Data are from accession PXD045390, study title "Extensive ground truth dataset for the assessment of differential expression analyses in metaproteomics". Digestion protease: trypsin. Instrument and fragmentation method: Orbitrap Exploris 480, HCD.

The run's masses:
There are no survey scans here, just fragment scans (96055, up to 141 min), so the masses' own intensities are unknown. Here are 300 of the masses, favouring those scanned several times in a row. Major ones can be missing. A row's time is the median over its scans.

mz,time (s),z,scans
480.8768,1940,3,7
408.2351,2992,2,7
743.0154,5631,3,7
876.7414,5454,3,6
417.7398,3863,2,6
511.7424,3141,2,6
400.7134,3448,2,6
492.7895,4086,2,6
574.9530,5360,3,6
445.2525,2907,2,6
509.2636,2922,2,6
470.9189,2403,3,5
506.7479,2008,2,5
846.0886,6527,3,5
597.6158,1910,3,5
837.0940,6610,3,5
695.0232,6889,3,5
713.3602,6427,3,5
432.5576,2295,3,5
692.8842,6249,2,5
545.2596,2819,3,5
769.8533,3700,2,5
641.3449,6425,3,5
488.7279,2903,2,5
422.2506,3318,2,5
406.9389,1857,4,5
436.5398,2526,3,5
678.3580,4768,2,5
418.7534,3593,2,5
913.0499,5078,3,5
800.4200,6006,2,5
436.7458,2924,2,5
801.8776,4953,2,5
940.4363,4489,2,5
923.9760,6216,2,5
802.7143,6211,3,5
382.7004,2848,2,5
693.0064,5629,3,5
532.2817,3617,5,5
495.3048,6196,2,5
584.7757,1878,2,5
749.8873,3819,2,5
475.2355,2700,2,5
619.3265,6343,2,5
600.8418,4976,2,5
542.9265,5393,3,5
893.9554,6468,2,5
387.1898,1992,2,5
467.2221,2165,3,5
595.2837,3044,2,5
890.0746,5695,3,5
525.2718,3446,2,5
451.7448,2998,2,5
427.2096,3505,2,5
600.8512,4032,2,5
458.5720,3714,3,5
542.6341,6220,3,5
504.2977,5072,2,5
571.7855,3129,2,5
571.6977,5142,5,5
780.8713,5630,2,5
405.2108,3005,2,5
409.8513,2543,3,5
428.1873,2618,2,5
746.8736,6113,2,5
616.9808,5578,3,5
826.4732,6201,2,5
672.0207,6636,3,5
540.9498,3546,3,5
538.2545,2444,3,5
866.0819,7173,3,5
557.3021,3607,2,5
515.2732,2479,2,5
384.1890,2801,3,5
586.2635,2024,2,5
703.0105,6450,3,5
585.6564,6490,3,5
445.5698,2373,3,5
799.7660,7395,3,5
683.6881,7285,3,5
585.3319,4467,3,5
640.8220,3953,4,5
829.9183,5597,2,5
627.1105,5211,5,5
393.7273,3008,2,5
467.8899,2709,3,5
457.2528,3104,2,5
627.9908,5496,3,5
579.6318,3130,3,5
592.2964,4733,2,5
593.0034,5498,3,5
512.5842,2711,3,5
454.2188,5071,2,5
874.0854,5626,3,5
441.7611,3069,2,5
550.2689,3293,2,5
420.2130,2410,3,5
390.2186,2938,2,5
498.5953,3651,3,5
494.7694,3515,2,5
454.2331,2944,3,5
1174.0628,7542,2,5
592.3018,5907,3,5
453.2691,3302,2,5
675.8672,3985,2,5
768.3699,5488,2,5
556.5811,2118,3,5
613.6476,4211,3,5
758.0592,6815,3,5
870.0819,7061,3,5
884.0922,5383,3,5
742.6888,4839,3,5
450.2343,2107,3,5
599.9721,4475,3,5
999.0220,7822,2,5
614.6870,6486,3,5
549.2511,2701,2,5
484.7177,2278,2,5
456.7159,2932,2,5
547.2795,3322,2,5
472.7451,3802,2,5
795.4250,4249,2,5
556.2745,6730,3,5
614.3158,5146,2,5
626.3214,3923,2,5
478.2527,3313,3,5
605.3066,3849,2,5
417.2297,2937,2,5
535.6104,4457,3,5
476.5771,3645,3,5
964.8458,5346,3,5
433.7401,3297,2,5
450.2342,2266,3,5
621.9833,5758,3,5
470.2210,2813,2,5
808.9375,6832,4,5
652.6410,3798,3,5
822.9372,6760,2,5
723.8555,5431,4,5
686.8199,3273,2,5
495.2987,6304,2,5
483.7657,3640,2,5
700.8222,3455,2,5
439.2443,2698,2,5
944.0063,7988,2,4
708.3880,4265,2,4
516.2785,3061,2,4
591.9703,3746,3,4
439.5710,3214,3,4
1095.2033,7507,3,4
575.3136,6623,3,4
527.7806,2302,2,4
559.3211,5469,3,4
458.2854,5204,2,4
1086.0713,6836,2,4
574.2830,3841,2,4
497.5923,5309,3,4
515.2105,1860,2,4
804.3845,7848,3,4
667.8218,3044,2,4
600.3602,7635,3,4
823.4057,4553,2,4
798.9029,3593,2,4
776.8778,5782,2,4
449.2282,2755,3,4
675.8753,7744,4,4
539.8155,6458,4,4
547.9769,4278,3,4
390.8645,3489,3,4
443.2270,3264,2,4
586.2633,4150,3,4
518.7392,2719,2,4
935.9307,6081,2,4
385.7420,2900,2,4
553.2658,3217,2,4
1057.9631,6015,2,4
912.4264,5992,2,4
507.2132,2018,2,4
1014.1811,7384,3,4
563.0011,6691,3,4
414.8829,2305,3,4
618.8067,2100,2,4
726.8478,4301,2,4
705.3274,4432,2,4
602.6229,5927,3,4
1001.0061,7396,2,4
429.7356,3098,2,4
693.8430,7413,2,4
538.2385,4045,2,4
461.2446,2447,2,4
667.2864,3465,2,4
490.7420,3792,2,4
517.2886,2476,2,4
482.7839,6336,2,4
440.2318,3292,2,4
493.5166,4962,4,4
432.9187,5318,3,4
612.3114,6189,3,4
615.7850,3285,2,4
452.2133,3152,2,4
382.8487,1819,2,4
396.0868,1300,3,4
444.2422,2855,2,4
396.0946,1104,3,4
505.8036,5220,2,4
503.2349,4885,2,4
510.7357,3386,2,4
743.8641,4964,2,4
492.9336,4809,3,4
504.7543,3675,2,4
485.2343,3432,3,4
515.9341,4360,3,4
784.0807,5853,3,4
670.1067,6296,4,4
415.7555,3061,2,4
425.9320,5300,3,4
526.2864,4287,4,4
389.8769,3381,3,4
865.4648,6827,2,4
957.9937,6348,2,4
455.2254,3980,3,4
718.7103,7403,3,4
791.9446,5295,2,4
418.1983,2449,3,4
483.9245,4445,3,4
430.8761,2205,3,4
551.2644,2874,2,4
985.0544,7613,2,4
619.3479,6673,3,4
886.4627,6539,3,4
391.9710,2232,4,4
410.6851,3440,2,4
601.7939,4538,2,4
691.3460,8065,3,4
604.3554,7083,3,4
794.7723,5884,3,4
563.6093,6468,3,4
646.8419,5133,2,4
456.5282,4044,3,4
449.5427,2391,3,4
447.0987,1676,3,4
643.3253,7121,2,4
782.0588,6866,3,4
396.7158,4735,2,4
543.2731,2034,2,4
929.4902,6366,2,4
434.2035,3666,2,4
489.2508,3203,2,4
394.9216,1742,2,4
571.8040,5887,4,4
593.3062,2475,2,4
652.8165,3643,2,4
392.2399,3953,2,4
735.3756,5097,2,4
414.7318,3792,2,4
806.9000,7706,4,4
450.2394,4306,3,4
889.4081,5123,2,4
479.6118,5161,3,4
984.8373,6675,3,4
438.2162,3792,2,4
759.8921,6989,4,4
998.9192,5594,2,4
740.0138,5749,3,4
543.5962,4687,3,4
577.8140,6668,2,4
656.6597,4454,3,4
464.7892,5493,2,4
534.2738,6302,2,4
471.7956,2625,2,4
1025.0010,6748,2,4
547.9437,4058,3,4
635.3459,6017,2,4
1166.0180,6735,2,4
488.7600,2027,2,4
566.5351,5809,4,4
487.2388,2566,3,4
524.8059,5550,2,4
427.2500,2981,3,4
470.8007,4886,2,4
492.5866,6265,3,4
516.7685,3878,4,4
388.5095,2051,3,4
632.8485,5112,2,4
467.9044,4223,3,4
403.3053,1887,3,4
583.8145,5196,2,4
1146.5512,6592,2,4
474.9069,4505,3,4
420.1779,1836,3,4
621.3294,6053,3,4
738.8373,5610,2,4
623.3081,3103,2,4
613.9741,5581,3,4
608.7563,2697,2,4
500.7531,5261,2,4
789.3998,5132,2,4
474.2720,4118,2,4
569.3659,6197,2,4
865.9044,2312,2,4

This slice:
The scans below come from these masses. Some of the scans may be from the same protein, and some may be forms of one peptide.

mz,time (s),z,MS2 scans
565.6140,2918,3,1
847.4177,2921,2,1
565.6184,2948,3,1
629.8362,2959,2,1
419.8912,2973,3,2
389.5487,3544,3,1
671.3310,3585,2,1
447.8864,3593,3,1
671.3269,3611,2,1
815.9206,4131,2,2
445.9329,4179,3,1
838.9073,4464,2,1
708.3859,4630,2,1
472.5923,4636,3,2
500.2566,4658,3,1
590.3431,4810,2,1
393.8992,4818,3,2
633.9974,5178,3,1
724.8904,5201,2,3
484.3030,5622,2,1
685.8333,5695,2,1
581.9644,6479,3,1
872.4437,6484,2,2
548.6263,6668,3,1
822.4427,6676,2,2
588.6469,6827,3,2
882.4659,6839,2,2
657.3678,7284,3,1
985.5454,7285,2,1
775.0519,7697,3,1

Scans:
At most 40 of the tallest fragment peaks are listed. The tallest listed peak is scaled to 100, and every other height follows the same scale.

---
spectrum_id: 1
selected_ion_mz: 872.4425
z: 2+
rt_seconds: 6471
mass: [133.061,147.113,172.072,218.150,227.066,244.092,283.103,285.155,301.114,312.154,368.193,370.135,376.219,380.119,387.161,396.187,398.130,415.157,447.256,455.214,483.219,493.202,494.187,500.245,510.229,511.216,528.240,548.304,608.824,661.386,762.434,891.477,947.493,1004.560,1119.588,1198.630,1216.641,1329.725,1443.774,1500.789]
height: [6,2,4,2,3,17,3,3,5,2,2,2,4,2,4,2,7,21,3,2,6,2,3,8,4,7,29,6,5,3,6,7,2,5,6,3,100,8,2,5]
Peak labels:
ion	m/z
y1 +K	147.113
y2 +A	218.150
y4 +SA	376.219
y5 +A	447.256
y6 +T	548.304
y7 +L	661.386
y8 +T	762.434
y9 +E	891.477
y10 +L	1004.560
y11 +D	1119.588
y12 +P	1216.641
y12++	608.824
y13 +L	1329.725
y14 +N	1443.774
y15 +G	1500.789
b2 +DQ	244.092
b3 +G	301.114
b4 +N	415.157
b5 +L	528.240
y12-H2O	1198.630
b2-NH3	227.066
b3-H2O	283.103
b4-NH3	398.130
b5-H2O	510.229
b5-NH3	511.216
a4	387.161
a5	500.245
int. GN	172.072
int. GNL	285.155
int. PDLE	455.214
First choice: DQGNLPDLETLTASAAK - 0.99
Protein: Glycine--tRNA ligase beta subunit (glyS, Q1MKQ6, Rhizobium johnstonii)

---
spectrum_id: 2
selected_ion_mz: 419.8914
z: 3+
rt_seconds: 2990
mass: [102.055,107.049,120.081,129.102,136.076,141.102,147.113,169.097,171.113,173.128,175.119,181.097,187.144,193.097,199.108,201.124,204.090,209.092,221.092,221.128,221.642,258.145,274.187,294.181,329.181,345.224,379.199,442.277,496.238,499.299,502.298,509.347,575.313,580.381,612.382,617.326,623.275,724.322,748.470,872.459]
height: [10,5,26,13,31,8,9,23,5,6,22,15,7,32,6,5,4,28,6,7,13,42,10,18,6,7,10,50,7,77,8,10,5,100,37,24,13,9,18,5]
Peak labels:
ion	m/z
y1 +K	147.113
y8	872.459
b2 +VT	201.124
b3 +G	258.145
y1-H2O	129.102
a2	173.128
Imm-F	120.081
First choice: VTGQDGFVLHGK - 0.90
Protein: Fumarylacetoacetase-like C-terminal domain-containing protein (pRL90298, Q1M8E4, Rhizobium johnstonii)
Apparently also in the isolation window: EPLGPAVR/2 at m/z 419.74, with y1 175.119, y2 274.187, y3 345.224, y4 442.277, y5 499.299, y6 612.382

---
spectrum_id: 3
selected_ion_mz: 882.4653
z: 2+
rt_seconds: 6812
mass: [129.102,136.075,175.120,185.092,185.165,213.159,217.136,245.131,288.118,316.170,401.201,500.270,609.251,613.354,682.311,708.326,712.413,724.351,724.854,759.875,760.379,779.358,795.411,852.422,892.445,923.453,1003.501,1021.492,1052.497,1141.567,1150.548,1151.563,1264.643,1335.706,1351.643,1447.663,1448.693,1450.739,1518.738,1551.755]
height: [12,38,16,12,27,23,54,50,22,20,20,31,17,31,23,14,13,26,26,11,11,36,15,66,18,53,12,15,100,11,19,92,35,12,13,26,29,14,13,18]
Peak labels:
ion	m/z
y1 +R	175.120
y6	682.311
y7 +L	795.411
y8 +G	852.422
y9 +A	923.453
y10 +E	1052.497
y11 +V	1151.563
y12 +L	1264.643
y13 +A	1335.706
y14 +D	1450.739
y15 +T	1551.755
b2 +LV	213.159
b5 +TDA	500.270
b6 +L	613.354
b7 +V	712.413
a2	185.165
int. TDA	288.118
int. TDAL	401.201
Imm-Y	136.075
First choice: LVTDALVEAGLSYEGAR - 0.99
Protein: Glycine--tRNA ligase beta subunit (glyS, Q1MKQ6, Rhizobium johnstonii)

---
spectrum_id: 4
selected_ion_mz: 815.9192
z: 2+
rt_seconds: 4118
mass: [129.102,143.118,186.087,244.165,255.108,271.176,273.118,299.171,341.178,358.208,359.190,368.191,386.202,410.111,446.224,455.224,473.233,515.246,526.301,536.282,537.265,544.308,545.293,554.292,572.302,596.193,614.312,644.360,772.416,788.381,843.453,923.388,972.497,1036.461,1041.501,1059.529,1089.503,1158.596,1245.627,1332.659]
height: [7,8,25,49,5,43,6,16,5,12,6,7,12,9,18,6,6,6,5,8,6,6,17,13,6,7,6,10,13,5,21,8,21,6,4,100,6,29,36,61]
Peak labels:
ion	m/z
y2 +PK	244.165
y3 +D	359.190
y4 +S	446.224
y5 +V	545.293
y6 +V	644.360
y7 +Q	772.416
y8 +A	843.453
y9 +E	972.497
y10 +S	1059.529
y11 +V	1158.596
y12 +S	1245.627
y13 +S	1332.659
b3 +GAG	186.087
b4 +L	299.171
b5 +S	386.202
b6 +S	473.233
b7 +V	572.302
b9 +SE	788.381
y1-H2O	129.102
y3-H2O	341.178
y12-H2O++	614.312
b5-H2O	368.191
b6-H2O	455.224
b7-H2O	554.292
a4	271.176
a5	358.208
a7	544.308
First choice: GAGLSSVSEAQVVSDPK - 0.99
Protein: Glycine--tRNA ligase beta subunit (glyS, Q1MKQ6, Rhizobium johnstonii)

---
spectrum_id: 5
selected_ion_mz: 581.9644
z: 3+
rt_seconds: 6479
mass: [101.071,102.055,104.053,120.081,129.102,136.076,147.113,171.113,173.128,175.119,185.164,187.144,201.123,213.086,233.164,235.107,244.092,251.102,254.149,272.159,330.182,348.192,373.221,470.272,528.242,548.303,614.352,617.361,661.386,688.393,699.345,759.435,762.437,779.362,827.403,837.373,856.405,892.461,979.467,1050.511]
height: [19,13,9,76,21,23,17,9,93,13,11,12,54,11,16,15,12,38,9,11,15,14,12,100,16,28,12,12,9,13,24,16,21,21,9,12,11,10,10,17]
Same neutral mass as scan 1, in a different charge state and at about the same time. Shared peaks include that scan's b2, b5, y1, y6, y7 and y8.
Peak labels:
ion	m/z
y1 +K	147.113
y6	548.303
y7 +L	661.386
y8 +T	762.437
b2 +DQ	244.092
b5 +GNL	528.242
y1-H2O	129.102
y2-NH3	201.123
y3-NH3	272.159
Imm-Q	101.071
Imm-E	102.055
First choice: DQGNLPDLETLTASAAK - 0.90
Protein: Glycine--tRNA ligase beta subunit (glyS, Q1MKQ6, Rhizobium johnstonii)

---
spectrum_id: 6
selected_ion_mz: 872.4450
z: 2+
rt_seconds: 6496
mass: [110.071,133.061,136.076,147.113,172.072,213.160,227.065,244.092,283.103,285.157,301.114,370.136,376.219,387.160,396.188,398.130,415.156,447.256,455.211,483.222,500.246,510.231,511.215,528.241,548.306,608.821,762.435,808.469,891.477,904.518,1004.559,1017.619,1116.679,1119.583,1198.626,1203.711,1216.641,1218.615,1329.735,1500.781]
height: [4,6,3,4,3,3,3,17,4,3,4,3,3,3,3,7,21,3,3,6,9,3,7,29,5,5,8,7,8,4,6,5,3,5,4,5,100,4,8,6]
The same neutral mass as scan 5, at another charge and at about the same time. Recurring here: scan 5's b2, b5, y1, y6 and y8.
Peak labels:
ion	m/z
y1 +K	147.113
y4 +SAA	376.219
y5 +A	447.256
y6 +T	548.306
y8 +TL	762.435
y9 +E	891.477
y10 +L	1004.559
y11 +D	1119.583
y12 +P	1216.641
y12++	608.821
y13 +L	1329.735
y15 +GN	1500.781
b2 +DQ	244.092
b3 +G	301.114
b4 +N	415.156
b5 +L	528.241
y12-H2O	1198.626
b2-NH3	227.065
b3-H2O	283.103
b4-NH3	398.130
b5-H2O	510.231
b5-NH3	511.215
a4	387.160
a5	500.246
int. GN	172.072
int. GNL	285.157
int. PDLE	455.211
First choice: DQGNLPDLETLTASAAK - 0.99
Protein: Glycine--tRNA ligase beta subunit (glyS, Q1MKQ6, Rhizobium johnstonii)

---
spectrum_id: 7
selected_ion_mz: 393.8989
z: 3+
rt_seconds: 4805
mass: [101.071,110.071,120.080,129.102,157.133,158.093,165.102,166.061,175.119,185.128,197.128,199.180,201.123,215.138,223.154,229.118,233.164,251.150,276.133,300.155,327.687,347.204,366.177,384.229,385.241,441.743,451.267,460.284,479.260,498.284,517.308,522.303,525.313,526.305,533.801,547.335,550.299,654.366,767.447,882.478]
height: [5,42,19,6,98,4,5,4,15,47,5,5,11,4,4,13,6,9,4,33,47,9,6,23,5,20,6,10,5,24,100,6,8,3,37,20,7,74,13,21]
Peak labels:
ion	m/z
y1 +R	175.119
y3 +TA	347.204
y4 +L	460.284
y5 +G	517.308
y6 +H	654.366
y6++	327.687
y7 +I	767.447
y7++	384.229
y8 +D	882.478
y8++	441.743
y9++ +L	498.284
y10++ +A	533.801
b2 +LA	185.128
y1-NH3	158.093
y3-H2O++	165.102
a2	157.133
int. LT-H2O	197.128
int. LD-CO	201.123
int. LT	215.138
int. IH-CO	223.154
int. LD	229.118
int. IH	251.150
int. ALD	300.155
int. DIH	366.177
int. LDIH	479.260
Imm-H	110.071
First choice: LALDIHGLTAR - 0.99
Protein: Glycine--tRNA ligase beta subunit (glyS, Q1MKQ6, Rhizobium johnstonii)

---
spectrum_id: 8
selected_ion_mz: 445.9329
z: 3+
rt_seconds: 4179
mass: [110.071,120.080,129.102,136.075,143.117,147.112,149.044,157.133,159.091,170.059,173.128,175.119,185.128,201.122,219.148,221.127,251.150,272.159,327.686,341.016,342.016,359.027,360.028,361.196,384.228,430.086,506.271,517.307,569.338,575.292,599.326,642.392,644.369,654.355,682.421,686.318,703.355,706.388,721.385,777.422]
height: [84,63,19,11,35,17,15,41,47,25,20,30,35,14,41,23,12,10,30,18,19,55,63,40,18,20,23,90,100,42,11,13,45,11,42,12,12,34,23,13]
Compared with scan 7, the neutral mass is about 156.10 Da heavier. Recurring here: that scan's y1, y5, y6++ and y7++.
Peak labels:
ion	m/z
y1 +R	175.119
y5	517.307
y6++ +H	327.686
y7++ +I	384.228
b5	569.338
b6 +I	682.421
b4-NH3++	219.148
int. GLT	272.159
Imm-H	110.071
First choice: RLALDIHGLTAR - 0.90
Protein: Glycine--tRNA ligase beta subunit (glyS, Q1MKQ6, Rhizobium johnstonii)

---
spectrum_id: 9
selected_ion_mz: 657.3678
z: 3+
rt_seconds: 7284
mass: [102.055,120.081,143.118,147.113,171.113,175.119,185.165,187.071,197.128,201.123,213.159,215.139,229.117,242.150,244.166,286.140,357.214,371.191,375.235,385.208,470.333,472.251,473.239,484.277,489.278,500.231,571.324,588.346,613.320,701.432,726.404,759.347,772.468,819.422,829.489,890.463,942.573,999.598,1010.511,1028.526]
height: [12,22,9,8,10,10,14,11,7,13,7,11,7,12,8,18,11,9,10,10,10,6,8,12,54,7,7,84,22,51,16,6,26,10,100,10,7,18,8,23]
Peak labels:
ion	m/z
y1 +R	175.119
y3 +TV	375.235
y4 +N	489.278
y5 +V	588.346
y6 +L	701.432
y7 +A	772.468
y8 +G	829.489
y9 +L	942.573
y10 +G	999.598
b2 +IG	171.113
b3 +D	286.140
b4 +V	385.208
b5 +V	484.277
b6 +E	613.320
b7 +I	726.404
b11	1028.526
y4-NH3	472.251
y5-NH3	571.324
b11-H2O	1010.511
a2	143.118
a4	357.214
int. LV-CO	185.165
int. IS	201.123
int. LV	213.159
int. VE	229.117
int. AGL	242.150
int. GDVV	371.191
Imm-E	102.055
First choice: IGDVVEISSAGLGALVNTVR - 0.65 or LGDVVEISSAGLGALVNTVR - 0.30
Protein: Fumarylacetoacetase-like C-terminal domain-containing protein (pRL90298, Q1M8E4, Rhizobium johnstonii)

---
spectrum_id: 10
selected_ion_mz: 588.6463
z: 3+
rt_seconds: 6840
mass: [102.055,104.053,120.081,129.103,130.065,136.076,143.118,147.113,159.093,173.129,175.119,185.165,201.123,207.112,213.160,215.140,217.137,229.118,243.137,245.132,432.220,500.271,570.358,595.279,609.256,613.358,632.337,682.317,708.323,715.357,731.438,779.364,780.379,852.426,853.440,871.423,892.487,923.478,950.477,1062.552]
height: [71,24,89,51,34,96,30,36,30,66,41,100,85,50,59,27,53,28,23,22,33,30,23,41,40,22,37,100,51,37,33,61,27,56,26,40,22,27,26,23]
The same neutral mass as scan 3, at another charge and at about the same time. Recurring here: scan 3's b2, b5, b6, y1, y6 and y8.
Peak labels:
ion	m/z
y1 +R	175.119
y4 +EGA	432.220
y5 +Y	595.279
y6 +S	682.317
y8 +GL	852.426
b2 +LV	213.160
b5 +TDA	500.271
b6 +L	613.358
a2	185.165
Imm-E	102.055
Imm-Y	136.076
First choice: LVTDALVEAGLSYEGAR - 0.99
Protein: Glycine--tRNA ligase beta subunit (glyS, Q1MKQ6, Rhizobium johnstonii)

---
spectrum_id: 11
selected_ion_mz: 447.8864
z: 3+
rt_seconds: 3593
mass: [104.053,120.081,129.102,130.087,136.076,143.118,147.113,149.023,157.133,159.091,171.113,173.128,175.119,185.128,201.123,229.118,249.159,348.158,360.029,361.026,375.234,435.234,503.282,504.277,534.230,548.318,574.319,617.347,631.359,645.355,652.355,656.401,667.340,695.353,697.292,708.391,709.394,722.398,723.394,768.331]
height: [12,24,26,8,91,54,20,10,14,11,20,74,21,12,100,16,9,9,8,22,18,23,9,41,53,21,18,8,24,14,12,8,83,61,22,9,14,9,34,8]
Peak labels:
ion	m/z
y1 +K	147.113
y4 +NLE	503.282
y5 +A	574.319
y6 +A	645.355
b4	534.230
b5 +Y	697.292
b6 +A	768.331
y1-H2O	129.102
y1-NH3	130.087
Imm-F	120.081
Imm-Y	136.076
First choice: RFDDYAANLEK - 0.99
Protein: Glycine--tRNA ligase beta subunit (glyS, Q1MKQ6, Rhizobium johnstonii)

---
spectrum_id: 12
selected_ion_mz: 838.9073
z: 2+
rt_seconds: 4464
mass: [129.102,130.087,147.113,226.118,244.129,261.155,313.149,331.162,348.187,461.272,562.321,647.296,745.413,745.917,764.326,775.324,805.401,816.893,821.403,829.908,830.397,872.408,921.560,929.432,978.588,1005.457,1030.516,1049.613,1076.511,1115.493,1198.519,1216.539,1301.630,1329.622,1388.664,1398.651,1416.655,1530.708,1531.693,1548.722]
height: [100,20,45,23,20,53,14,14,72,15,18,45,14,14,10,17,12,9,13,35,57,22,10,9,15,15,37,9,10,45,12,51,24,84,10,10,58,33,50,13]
Peak labels:
ion	m/z
y1 +K	147.113
y2 +N	261.155
y3 +S	348.187
y4 +L	461.272
y5 +T	562.321
y8 +GGE	805.401
y10 +PQ	1030.516
b5	647.296
b7 +PQ	872.408
b8 +G	929.432
b10 +GE	1115.493
b11 +T	1216.539
b12 +L	1329.622
b13 +S	1416.655
b14 +N	1530.708
y1-H2O	129.102
y1-NH3	130.087
y2-NH3	244.129
y3-NH3	331.162
b11-H2O	1198.519
b13-H2O	1398.651
a12	1301.630
a13	1388.664
precursor-H2O++	829.908
precursor-NH3++	830.397
int. PQ	226.118
First choice: C(pyrocam)FVTRPQGGETLSNK - 0.70
Protein: Glycine--tRNA ligase beta subunit (glyS, Q1MKQ6, Rhizobium johnstonii), if the peptide is right

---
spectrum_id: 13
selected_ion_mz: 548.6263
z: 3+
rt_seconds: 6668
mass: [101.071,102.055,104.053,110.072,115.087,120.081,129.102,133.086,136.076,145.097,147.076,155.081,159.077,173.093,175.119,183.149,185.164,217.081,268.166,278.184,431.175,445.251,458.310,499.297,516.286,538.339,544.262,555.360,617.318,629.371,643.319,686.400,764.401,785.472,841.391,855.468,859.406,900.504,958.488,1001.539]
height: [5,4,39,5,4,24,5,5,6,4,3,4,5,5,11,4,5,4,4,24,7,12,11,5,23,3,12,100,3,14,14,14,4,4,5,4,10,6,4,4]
Peak labels:
ion	m/z
y1 +R	175.119
y4 +GII	458.310
y5 +P	555.360
y5++	278.184
y6 +M	686.400
y7 +V	785.472
y8 +D	900.504
y9 +T	1001.539
b2 +AT	173.093
b4 +EE	431.175
b5 +I	544.262
b6 +V	643.319
b8 +TD	859.406
b9 +V	958.488
y5-NH3	538.339
b2-H2O	155.081
b8-H2O	841.391
a2	145.097
int. TD	217.081
int. PGI	268.166
Imm-E	102.055
Imm-M	104.053
First choice: ATEEIVTDVMPGIIR - 0.95
Protein: Glycine--tRNA ligase beta subunit (glyS, Q1MKQ6, Rhizobium johnstonii)

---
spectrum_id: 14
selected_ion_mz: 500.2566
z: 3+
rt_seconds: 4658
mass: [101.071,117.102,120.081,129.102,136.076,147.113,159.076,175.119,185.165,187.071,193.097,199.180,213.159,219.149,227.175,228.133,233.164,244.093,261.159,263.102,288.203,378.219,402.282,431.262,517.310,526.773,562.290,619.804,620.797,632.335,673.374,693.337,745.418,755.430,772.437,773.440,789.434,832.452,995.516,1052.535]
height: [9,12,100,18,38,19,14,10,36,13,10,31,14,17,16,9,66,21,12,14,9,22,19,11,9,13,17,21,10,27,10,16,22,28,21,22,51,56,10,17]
Peak labels:
ion	m/z
y1 +K	147.113
y3 +VR	402.282
y4 +D	517.310
y5 +D	632.335
y6 +L	745.418
y7 +S	832.452
y8 +Y	995.516
y9 +G	1052.535
y9++	526.773
y10++ +A	562.290
y11++ +D	619.804
y12++ +F	693.337
b2 +LF	261.159
y1-H2O	129.102
a2	233.164
int. DA-CO	159.076
int. DA	187.071
int. DAG	244.093
int. FD	263.102
Imm-F	120.081
Imm-Y	136.076
First choice: LFDAGYSLDDVRK - 0.99
Protein: Fumarylacetoacetase-like C-terminal domain-containing protein (pRL90298, Q1M8E4, Rhizobium johnstonii)

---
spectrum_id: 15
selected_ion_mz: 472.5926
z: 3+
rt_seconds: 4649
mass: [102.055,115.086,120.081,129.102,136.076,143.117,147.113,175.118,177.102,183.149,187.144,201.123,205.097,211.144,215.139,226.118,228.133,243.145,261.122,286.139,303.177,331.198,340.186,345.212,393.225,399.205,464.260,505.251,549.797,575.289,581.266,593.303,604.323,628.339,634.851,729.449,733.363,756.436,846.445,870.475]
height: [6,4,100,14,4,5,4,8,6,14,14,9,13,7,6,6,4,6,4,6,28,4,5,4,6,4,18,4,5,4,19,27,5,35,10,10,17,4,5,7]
Peak labels:
ion	m/z
y1 +R	175.118
y2 +Q	303.177
y5 +PLD	628.339
y6 +K	756.436
y7 +N	870.475
y9++ +DI	549.797
y11++ +GL	634.851
b2 +FG	205.097
a2	177.102
int. PL-CO	183.149
int. PL	211.144
int. IN	228.133
int. NK	243.145
int. GLD	286.139
Imm-F	120.081
First choice: FGLDINKPLDQR - 0.50 or FGLDLNKPLDQR - 0.50
Protein: Glycine--tRNA ligase beta subunit (glyS, Q1MKQ6, Rhizobium johnstonii)
Apparently also in the isolation window: LTHDNPFEAFAR/3 at m/z 473.23, with b2 215.139, y3 393.225, y4 464.260, b5 581.266, y5 593.303

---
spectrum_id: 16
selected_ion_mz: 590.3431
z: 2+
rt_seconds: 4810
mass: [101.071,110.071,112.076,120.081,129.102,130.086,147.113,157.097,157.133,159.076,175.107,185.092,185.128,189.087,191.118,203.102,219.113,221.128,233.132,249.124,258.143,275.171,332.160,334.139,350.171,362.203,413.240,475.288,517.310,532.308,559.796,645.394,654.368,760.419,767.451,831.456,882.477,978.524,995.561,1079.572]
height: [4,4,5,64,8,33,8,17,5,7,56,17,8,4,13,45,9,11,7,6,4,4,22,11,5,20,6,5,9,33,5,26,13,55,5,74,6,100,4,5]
The same neutral mass as scan 7, in a different charge state and at about the same time. Recurring here: scan 7's b2, y5, y6, y7 and y8.
Peak labels:
ion	m/z
y5	517.310
y6 +H	654.368
y7 +I	767.451
y8 +D	882.477
y9 +L	995.561
b2 +LA	185.128
b4 +LD	413.240
a2	157.133
Imm-H	110.071
First choice: LALDIHGLTAR - 0.99
Protein: Glycine--tRNA ligase beta subunit (glyS, Q1MKQ6, Rhizobium johnstonii)
Apparently also in the isolation window: TTFADLGLSQK/2 at m/z 590.81, with y1 147.113, b2 203.102, y2 275.171, b3 350.171, y3 362.203, y4 475.288, y5 532.308, y6 645.394, y7 760.419, y8 831.456, y9 978.524, y10 1079.572

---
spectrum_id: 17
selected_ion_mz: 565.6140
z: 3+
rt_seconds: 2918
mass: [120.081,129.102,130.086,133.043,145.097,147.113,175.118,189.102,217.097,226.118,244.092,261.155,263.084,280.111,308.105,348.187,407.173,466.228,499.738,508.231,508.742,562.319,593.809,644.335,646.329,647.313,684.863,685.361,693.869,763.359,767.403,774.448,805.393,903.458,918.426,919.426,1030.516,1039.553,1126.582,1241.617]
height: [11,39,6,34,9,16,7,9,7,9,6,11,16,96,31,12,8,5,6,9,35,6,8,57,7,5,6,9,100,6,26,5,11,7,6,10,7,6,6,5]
Peak labels:
ion	m/z
y1 +K	147.113
y2 +N	261.155
y3 +S	348.187
y5 +TL	562.319
y10	1030.516
y11++ +R	593.809
y12++ +T	644.335
y13++ +V	693.869
y14++ +F	767.403
b2 +C(cam)F	308.105
b3 +V	407.173
y1-H2O	129.102
y1-NH3	130.086
y13-H2O++	684.863
y13-NH3++	685.361
a1	133.043
a2	280.111
int. PQ	226.118
int. GGE	244.092
Imm-F	120.081
First choice: C(cam)FVTRPQGGETLSNK as its M+1 isotope - 0.95
Protein: Glycine--tRNA ligase beta subunit (glyS, Q1MKQ6, Rhizobium johnstonii)

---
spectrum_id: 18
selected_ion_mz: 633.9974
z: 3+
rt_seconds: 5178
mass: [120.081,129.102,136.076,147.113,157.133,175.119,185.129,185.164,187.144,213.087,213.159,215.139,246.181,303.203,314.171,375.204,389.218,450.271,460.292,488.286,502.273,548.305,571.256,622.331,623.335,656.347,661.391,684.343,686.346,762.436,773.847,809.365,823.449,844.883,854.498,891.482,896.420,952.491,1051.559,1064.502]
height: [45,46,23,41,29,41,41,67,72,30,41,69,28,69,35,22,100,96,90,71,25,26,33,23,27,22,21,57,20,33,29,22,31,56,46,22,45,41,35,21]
Relative to scan 6, this peptide measures about 156.09 Da heavier. The peaks in common include scan 6's y1, y6, y8 and y9. Shifted by that mass: scan 6's b4 to 571.256 (b5 here), b5 to 684.343 (b6 here).
Peak labels:
ion	m/z
y1 +K	147.113
y6	548.305
y7 +L	661.391
y8 +T	762.436
y9 +E	891.482
b5	571.256
b6 +L	684.343
b8 +PD	896.420
y1-H2O	129.102
a6	656.347
First choice: RDQGNLPDLETLTASAAK - 0.90
Protein: Glycine--tRNA ligase beta subunit (glyS, Q1MKQ6, Rhizobium johnstonii)

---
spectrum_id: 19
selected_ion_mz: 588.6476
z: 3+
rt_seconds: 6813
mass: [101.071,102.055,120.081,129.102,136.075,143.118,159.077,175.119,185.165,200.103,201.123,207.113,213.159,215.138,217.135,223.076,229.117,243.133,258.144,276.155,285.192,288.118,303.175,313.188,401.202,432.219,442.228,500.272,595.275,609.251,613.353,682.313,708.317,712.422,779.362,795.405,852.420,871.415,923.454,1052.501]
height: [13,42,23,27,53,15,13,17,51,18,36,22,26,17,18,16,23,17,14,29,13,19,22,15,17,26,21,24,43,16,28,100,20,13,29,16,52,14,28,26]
The same precursor as scan 10 and at about the same time. Recurring here: scan 10's b2, b5, b6, y1, y4, y6 and y8.
Peak labels:
ion	m/z
y1 +R	175.119
y3 +GA	303.175
y4 +E	432.219
y6 +SY	682.313
y7 +L	795.405
y8 +G	852.420
y9 +A	923.454
y10 +E	1052.501
b2 +LV	213.159
b5 +TDA	500.272
b6 +L	613.353
b7 +V	712.422
a2	185.165
int. VT	201.123
int. VE	229.117
int. GLS	258.144
int. TDA	288.118
int. TDAL	401.202
Imm-E	102.055
Imm-Y	136.075
First choice: LVTDALVEAGLSYEGAR - 0.90
Protein: Glycine--tRNA ligase beta subunit (glyS, Q1MKQ6, Rhizobium johnstonii)

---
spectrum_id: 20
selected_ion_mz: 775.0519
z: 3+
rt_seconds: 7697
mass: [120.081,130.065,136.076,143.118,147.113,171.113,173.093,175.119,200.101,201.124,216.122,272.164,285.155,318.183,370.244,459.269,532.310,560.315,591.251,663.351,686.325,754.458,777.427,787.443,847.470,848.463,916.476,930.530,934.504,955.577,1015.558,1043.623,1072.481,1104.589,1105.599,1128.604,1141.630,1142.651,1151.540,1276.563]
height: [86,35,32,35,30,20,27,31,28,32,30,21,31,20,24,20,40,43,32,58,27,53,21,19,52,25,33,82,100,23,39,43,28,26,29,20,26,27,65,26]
Peak labels:
ion	m/z
y1 +K	147.113
y5	532.310
y6 +M	663.351
y8 +AL	847.470
y9 +S	934.504
b2 +LS	201.124
b5 +TEC(cam)	591.251
b9	1072.481
b11 +FG	1276.563
int. FGI	318.183
Imm-F	120.081
First choice: LSTEC(cam)PPWTFGISALMSNLAK - 0.99
Protein: Fumarylacetoacetase-like C-terminal domain-containing protein (pRL90298, Q1M8E4, Rhizobium johnstonii)
Apparently also in the isolation window: AAPVTGADEIASLLVEQVTGQVR/3 at m/z 775.42, with y1 175.119, y4 459.269, y5 560.315, y7 787.443, y9 1015.558

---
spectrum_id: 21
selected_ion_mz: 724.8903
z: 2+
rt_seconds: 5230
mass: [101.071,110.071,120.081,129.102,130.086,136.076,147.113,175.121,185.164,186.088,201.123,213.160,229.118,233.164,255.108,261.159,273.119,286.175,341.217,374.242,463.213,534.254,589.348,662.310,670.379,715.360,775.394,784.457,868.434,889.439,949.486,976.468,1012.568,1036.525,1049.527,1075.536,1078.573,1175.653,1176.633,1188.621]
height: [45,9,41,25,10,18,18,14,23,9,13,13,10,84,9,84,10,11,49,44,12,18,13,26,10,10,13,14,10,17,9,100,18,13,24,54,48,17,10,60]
Peak labels:
ion	m/z
y1 +K	147.113
y5	463.213
y6 +A	534.254
y7 +Q	662.310
y8 +I	775.394
y9 +N	889.439
y10 +S	976.468
y11 +V	1075.536
b2 +FI	261.159
b3 +L	374.242
b11	1188.621
y1-H2O	129.102
y1-NH3	130.086
a2	233.164
int. LV-CO	185.164
int. LV	213.160
Imm-Q	101.071
Imm-F	120.081
First choice: FILVSNIQASDGGK - 0.99
Protein: Glycine--tRNA ligase beta subunit (glyS, Q1MKQ6, Rhizobium johnstonii)

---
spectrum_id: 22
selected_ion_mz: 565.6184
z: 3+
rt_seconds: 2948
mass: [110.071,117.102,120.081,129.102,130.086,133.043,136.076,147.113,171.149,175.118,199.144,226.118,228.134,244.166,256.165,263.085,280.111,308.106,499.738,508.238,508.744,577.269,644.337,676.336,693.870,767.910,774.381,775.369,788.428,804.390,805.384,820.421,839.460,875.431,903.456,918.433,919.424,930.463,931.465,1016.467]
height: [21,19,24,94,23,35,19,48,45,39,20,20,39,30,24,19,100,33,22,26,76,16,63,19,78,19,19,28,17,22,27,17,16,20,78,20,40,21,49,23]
Peak labels:
ion	m/z
y1 +K	147.113
y12++	644.337
y13++ +V	693.870
b2 +C(cam)F	308.106
y1-H2O	129.102
y1-NH3	130.086
a1	133.043
a2	280.111
Imm-F	120.081
First choice: C(cam)FVTRPQGGETLSNK as its M+1 isotope - 0.60
Protein: Glycine--tRNA ligase beta subunit (glyS, Q1MKQ6, Rhizobium johnstonii), if the peptide is right

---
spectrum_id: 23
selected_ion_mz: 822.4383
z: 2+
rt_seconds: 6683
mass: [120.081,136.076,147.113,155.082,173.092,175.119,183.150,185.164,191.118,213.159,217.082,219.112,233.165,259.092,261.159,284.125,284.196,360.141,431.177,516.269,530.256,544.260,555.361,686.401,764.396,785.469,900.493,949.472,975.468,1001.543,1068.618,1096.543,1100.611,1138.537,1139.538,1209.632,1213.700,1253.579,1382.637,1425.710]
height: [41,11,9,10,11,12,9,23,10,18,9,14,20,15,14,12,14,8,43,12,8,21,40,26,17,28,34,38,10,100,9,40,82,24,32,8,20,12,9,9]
The same neutral mass as scan 13, in a different charge state and at about the same time. Shared peaks include that scan's b4, b5, y1, y5, y6, y7, y8 and y9.
Peak labels:
ion	m/z
y1 +R	175.119
y5	555.361
y6 +M	686.401
y7 +V	785.469
y8 +D	900.493
y9 +T	1001.543
y10 +V	1100.611
y11 +I	1213.700
b2 +AT	173.092
b4 +EE	431.177
b5 +I	544.260
b2-H2O	155.082
b3-H2O	284.125
a5	516.269
int. IV-CO	185.164
int. IV	213.159
int. TD	217.082
int. EE	259.092
int. GII	284.196
int. TEE	360.141
First choice: ATEEIVTDVMPGIIR - 0.99
Protein: Glycine--tRNA ligase beta subunit (glyS, Q1MKQ6, Rhizobium johnstonii)

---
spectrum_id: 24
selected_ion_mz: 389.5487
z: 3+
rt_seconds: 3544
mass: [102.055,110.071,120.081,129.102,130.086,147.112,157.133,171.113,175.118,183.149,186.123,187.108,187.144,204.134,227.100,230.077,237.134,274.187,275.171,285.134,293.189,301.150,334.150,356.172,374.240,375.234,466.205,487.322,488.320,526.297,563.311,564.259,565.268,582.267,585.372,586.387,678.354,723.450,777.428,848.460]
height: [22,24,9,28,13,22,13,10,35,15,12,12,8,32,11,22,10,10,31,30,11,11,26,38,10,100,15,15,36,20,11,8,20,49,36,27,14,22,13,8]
Peak labels:
ion	m/z
y1 +R	175.118
y2 +V	274.187
y3 +T	375.234
y4 +I	488.320
y5 +P	585.372
y5++	293.189
b2 +FH	285.134
b3 +A	356.172
b5 +PE	582.267
b5-H2O	564.259
int. PE	227.100
Imm-E	102.055
Imm-H	110.071
Imm-F	120.081
First choice: FHAPEPITVR - 0.99
Protein: Glycine--tRNA ligase beta subunit (glyS, Q1MKQ6, Rhizobium johnstonii)
Apparently also in the isolation window: IGGDVHVLVAGK/3 at m/z 388.90, with y1 147.112, b2 171.113, y2 204.134, y3 275.171, y4 374.240, y5 487.322, b7 678.354, y7 723.450

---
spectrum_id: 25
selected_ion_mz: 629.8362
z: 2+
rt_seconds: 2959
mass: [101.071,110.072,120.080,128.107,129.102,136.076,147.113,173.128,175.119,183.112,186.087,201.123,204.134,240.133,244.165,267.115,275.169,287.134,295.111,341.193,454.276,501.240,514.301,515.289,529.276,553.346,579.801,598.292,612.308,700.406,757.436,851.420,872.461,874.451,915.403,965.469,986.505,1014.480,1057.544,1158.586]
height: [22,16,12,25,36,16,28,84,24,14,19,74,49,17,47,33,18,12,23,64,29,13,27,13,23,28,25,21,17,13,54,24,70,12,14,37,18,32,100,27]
Peak labels:
ion	m/z
y1 +K	147.113
y2 +G	204.134
y3 +H	341.193
y4 +L	454.276
y5 +V	553.346
y6 +F	700.406
y7 +G	757.436
y8 +D	872.461
y10 +GQ	1057.544
y10++	529.276
y11 +T	1158.586
y11++	579.801
b2 +VT	201.123
y1-H2O	129.102
b2-H2O	183.112
b3-H2O	240.133
a2	173.128
int. GQ	186.087
int. TGQ	287.134
Imm-Q	101.071
Imm-H	110.072
Imm-F	120.080
First choice: VTGQDGFVLHGK as its M+1 isotope - 0.99
Protein: Fumarylacetoacetase-like C-terminal domain-containing protein (pRL90298, Q1M8E4, Rhizobium johnstonii)

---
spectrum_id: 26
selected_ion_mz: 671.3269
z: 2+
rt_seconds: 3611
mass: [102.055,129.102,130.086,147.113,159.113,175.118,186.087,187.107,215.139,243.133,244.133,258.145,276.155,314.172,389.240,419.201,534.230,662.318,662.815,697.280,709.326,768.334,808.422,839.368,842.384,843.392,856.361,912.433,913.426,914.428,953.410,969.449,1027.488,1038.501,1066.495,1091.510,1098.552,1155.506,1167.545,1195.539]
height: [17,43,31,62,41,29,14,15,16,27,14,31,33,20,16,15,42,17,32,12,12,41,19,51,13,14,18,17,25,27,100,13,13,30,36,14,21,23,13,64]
Same neutral mass as scan 11, at another charge and at about the same time. Shared peaks include that scan's b4, b6 and y1.
Peak labels:
ion	m/z
y1 +K	147.113
y2 +E	276.155
y3 +L	389.240
y7	808.422
b3 +RFD	419.201
b4 +D	534.230
b6 +YA	768.334
b7 +A	839.368
b8 +N	953.410
b9 +L	1066.495
b10 +E	1195.539
y1-H2O	129.102
y1-NH3	130.086
y2-H2O	258.145
a9	1038.501
a10	1167.545
precursor-H2O++	662.318
precursor-NH3++	662.815
int. AN	186.087
int. LE-CO	215.139
int. LE	243.133
Imm-E	102.055
First choice: RFDDYAANLEK - 0.99
Protein: Glycine--tRNA ligase beta subunit (glyS, Q1MKQ6, Rhizobium johnstonii)

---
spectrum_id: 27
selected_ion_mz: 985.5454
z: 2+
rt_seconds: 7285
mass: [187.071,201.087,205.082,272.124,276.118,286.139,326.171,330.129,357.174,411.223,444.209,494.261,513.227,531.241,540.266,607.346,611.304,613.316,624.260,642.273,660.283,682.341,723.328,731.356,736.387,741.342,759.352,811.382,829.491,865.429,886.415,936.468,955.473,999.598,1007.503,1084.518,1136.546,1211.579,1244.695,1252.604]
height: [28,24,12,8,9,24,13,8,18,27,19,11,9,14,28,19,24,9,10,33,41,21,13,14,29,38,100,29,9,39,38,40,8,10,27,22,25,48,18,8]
Peak labels:
ion	m/z
y8	829.491
y10 +GL	999.598
y13 +SSA	1244.695
b3 +IGD	286.139
b6 +VVE	613.316
First choice: IGDVVEISSAGLGALVNTVR - 0.60 or LGDVVEISSAGLGALVNTVR - 0.30
Protein: Fumarylacetoacetase-like C-terminal domain-containing protein (pRL90298, Q1M8E4, Rhizobium johnstonii)
Apparently also in the isolation window: DLGASSEVPVEPALEEAAEG/2 at m/z 985.46, with y2 205.082, y3 276.118, b4 357.174, b5 444.209, b6 531.241, b7 660.283, b8 759.352, y9 886.415, b10 955.473, b11 1084.518, y12 1211.579, b13 1252.604

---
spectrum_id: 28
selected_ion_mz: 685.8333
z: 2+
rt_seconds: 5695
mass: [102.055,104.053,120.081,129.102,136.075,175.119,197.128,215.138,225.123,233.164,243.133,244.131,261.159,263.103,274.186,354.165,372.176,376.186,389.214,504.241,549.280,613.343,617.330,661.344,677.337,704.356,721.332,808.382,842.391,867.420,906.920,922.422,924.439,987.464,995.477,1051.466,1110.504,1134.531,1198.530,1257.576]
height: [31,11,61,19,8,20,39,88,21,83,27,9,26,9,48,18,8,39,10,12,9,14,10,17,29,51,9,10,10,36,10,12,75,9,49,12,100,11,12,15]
Against scan 14, the neutral mass is about 128.10 Da lighter. Recurring here: that scan's b2. Moved by the same mass: that scan's y3 to 274.186 (y2 here), y4 to 389.214 (y3 here), y6 to 617.330 (y5 here), y7 to 704.356 (y6 here), y9 to 924.439 (y8 here).
Peak labels:
ion	m/z
y1 +R	175.119
y2 +V	274.186
y3 +D	389.214
y5 +LD	617.330
y6 +S	704.356
y8 +GY	924.439
y9 +A	995.477
y10 +D	1110.504
y11 +F	1257.576
b2 +LF	261.159
b3 +D	376.186
b5 +AG	504.241
b8 +YSL	867.420
a2	233.164
int. FD	263.103
Imm-F	120.081
Imm-Y	136.075
First choice: LFDAGYSLDDVR - 0.99
Protein: Fumarylacetoacetase-like C-terminal domain-containing protein (pRL90298, Q1M8E4, Rhizobium johnstonii)
Apparently also in the isolation window: EIELEDKFENMGAQM(ox)VR/3 at m/z 685.65, with b2 243.133, b3 372.176, y4 549.280, y6 677.337, y7 808.382, y8 922.422, y9 1051.466, y10 1198.530

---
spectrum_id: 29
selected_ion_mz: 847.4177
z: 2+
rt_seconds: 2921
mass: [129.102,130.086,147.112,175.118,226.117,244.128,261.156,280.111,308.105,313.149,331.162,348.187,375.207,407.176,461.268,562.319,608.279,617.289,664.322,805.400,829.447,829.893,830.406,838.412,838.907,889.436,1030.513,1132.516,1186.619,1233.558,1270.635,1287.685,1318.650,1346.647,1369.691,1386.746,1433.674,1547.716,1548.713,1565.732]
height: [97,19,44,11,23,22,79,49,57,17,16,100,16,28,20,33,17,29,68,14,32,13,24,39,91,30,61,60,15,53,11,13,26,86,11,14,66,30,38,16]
Peak labels:
ion	m/z
y1 +K	147.112
y2 +N	261.156
y3 +S	348.187
y4 +L	461.268
y5 +T	562.319
y8 +GGE	805.400
y10 +PQ	1030.513
y11 +R	1186.619
y12 +T	1287.685
y13 +V	1386.746
b2 +C(cam)F	308.105
b3 +V	407.176
b5 +TR	664.322
b7 +PQ	889.436
b10 +GGE	1132.516
b11 +T	1233.558
b11++	617.289
b12 +L	1346.647
b13 +S	1433.674
b14 +N	1547.716
y1-H2O	129.102
y1-NH3	130.086
y2-NH3	244.128
y3-NH3	331.162
y12-NH3	1270.635
y13-NH3	1369.691
b11-H2O++	608.279
a2	280.111
a12	1318.650
precursor-H2O++	838.412
precursor-NH3++	838.907
int. PQ	226.117
b14 13C	1548.713
First choice: C(cam)FVTRPQGGETLSNK - 0.99
Protein: Glycine--tRNA ligase beta subunit (glyS, Q1MKQ6, Rhizobium johnstonii)

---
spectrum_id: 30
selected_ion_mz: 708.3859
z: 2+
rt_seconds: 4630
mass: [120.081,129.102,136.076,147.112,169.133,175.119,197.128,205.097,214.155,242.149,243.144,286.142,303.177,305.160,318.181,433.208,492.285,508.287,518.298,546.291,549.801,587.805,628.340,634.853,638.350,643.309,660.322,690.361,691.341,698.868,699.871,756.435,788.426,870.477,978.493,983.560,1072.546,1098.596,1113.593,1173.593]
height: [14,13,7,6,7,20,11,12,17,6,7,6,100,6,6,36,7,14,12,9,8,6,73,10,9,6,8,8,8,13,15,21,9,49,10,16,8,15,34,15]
Peak labels:
ion	m/z
y1 +R	175.119
y2 +Q	303.177
y5 +PLD	628.340
y6 +K	756.435
y7 +N	870.477
y8 +I	983.560
y8++	492.285
y9 +D	1098.596
y9++	549.801
y11++ +GL	634.853
b2 +FG	205.097
b3 +L	318.181
b4 +D	433.208
b5 +I	546.291
b7 +NK	788.426
b10 +PLD	1113.593
b6-NH3	643.309
a5	518.298
precursor-NH3++	699.871
int. NK	243.144
Imm-F	120.081
First choice: FGLDINKPLDQR - 0.50 or FGLDLNKPLDQR - 0.50
Protein: Glycine--tRNA ligase beta subunit (glyS, Q1MKQ6, Rhizobium johnstonii)

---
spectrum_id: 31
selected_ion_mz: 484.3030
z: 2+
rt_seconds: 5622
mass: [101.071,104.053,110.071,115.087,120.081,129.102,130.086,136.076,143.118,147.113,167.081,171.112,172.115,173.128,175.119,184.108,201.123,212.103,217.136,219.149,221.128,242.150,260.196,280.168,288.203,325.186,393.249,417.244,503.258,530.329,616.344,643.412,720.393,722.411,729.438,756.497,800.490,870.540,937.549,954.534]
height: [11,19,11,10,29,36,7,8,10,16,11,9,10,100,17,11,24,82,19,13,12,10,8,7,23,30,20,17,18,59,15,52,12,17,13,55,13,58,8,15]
Peak labels:
ion	m/z
y1 +R	175.119
y2 +L	288.203
y3 +E	417.244
y4 +L	530.329
y5 +L	643.412
y6 +L	756.497
y7 +N	870.540
b2 +PN	212.103
b3 +L	325.186
a2	184.108
First choice: PNLLLELR - 0.98
Protein: Glycine--tRNA ligase beta subunit (glyS, Q1MKQ6, Rhizobium johnstonii)

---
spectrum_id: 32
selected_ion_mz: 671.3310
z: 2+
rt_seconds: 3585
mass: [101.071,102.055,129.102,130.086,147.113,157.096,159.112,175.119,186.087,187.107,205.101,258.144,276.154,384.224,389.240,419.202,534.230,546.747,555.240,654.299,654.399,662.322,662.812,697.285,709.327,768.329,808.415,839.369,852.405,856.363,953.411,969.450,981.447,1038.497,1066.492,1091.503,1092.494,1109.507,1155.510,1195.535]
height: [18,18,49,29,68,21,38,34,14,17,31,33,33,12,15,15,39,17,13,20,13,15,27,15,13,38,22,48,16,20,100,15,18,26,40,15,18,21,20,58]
The same precursor as scan 26 and at about the same time. Shared peaks include that scan's b7, b8, b9, b10, y1, y2, y3 and y7.
Peak labels:
ion	m/z
y1 +K	147.113
y2 +E	276.154
y3 +L	389.240
y7	808.415
b3 +RFD	419.202
b4 +D	534.230
b5 +Y	697.285
b6 +A	768.329
b7 +A	839.369
b8 +N	953.411
b9 +L	1066.492
b10 +E	1195.535
y1-H2O	129.102
y1-NH3	130.086
y2-H2O	258.144
a9	1038.497
precursor-H2O++	662.322
precursor-NH3++	662.812
int. AN	186.087
Imm-E	102.055
First choice: RFDDYAANLEK - 0.90
Protein: Glycine--tRNA ligase beta subunit (glyS, Q1MKQ6, Rhizobium johnstonii)

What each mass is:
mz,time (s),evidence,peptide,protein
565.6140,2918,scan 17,C(cam)FVTRPQGGETLSNK as its M+1 isotope,glyS
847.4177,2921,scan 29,C(cam)FVTRPQGGETLSNK,glyS
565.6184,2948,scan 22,C(cam)FVTRPQGGETLSNK as its M+1 isotope (uncertain),"glyS, if the peptide is right"
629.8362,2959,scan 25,VTGQDGFVLHGK as its M+1 isotope,Fumarylacetoacetase-like C-terminal domain-containing protein (Q1M8E4)
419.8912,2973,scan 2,VTGQDGFVLHGK,Fumarylacetoacetase-like C-terminal domain-containing protein (Q1M8E4)
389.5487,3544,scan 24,FHAPEPITVR,glyS
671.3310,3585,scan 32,RFDDYAANLEK,glyS
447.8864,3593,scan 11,RFDDYAANLEK,glyS
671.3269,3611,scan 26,RFDDYAANLEK,glyS
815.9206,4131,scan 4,GAGLSSVSEAQVVSDPK,glyS
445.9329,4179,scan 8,RLALDIHGLTAR,glyS
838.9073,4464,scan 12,C(pyrocam)FVTRPQGGETLSNK (uncertain),"glyS, if the peptide is right"
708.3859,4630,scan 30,FGLDINKPLDQR (I or L uncertain),glyS
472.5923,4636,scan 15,FGLDINKPLDQR (I or L uncertain),glyS
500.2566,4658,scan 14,LFDAGYSLDDVRK,Fumarylacetoacetase-like C-terminal domain-containing protein (Q1M8E4)
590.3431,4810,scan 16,LALDIHGLTAR,glyS
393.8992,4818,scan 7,LALDIHGLTAR,glyS
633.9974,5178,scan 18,RDQGNLPDLETLTASAAK,glyS
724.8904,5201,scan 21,FILVSNIQASDGGK,glyS
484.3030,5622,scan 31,PNLLLELR,glyS
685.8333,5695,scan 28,LFDAGYSLDDVR,Fumarylacetoacetase-like C-terminal domain-containing protein (Q1M8E4)
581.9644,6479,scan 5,DQGNLPDLETLTASAAK,glyS
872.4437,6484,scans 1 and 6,DQGNLPDLETLTASAAK,glyS
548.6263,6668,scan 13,ATEEIVTDVMPGIIR,glyS
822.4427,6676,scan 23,ATEEIVTDVMPGIIR,glyS
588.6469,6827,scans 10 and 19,LVTDALVEAGLSYEGAR,glyS
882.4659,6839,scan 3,LVTDALVEAGLSYEGAR,glyS
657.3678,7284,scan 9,IGDVVEISSAGLGALVNTVR (I or L uncertain),Fumarylacetoacetase-like C-terminal domain-containing protein (Q1M8E4)
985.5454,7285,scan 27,IGDVVEISSAGLGALVNTVR (I or L uncertain),Fumarylacetoacetase-like C-terminal domain-containing protein (Q1M8E4)
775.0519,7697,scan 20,LSTEC(cam)PPWTFGISALMSNLAK,Fumarylacetoacetase-like C-terminal domain-containing protein (Q1M8E4)

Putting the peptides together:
- Scans 1, 3, 4, 5, 6, 7, 8, 10, 11, 13, 15, 16, 17, 18, 19, 21, 23, 24, 26, 29, 30, 31 and 32: 13 peptides of Glycine--tRNA ligase beta subunit (glyS, Q1MKQ6, Rhizobium johnstonii). These scans cover residues 2-9, 28-44, 51-62, 88-104, 119-133, 194-214, 289-317 and 340-369 of its 704 residues. Scans 12 and 22 may belong here too.
- Scans 2, 9, 14, 20, 25, 27 and 28: 5 peptides of Fumarylacetoacetase-like C-terminal domain-containing protein (pRL90298, Q1M8E4, Rhizobium johnstonii). These scans cover residues 259-271, 278-289 and 342-382 of its 386 residues.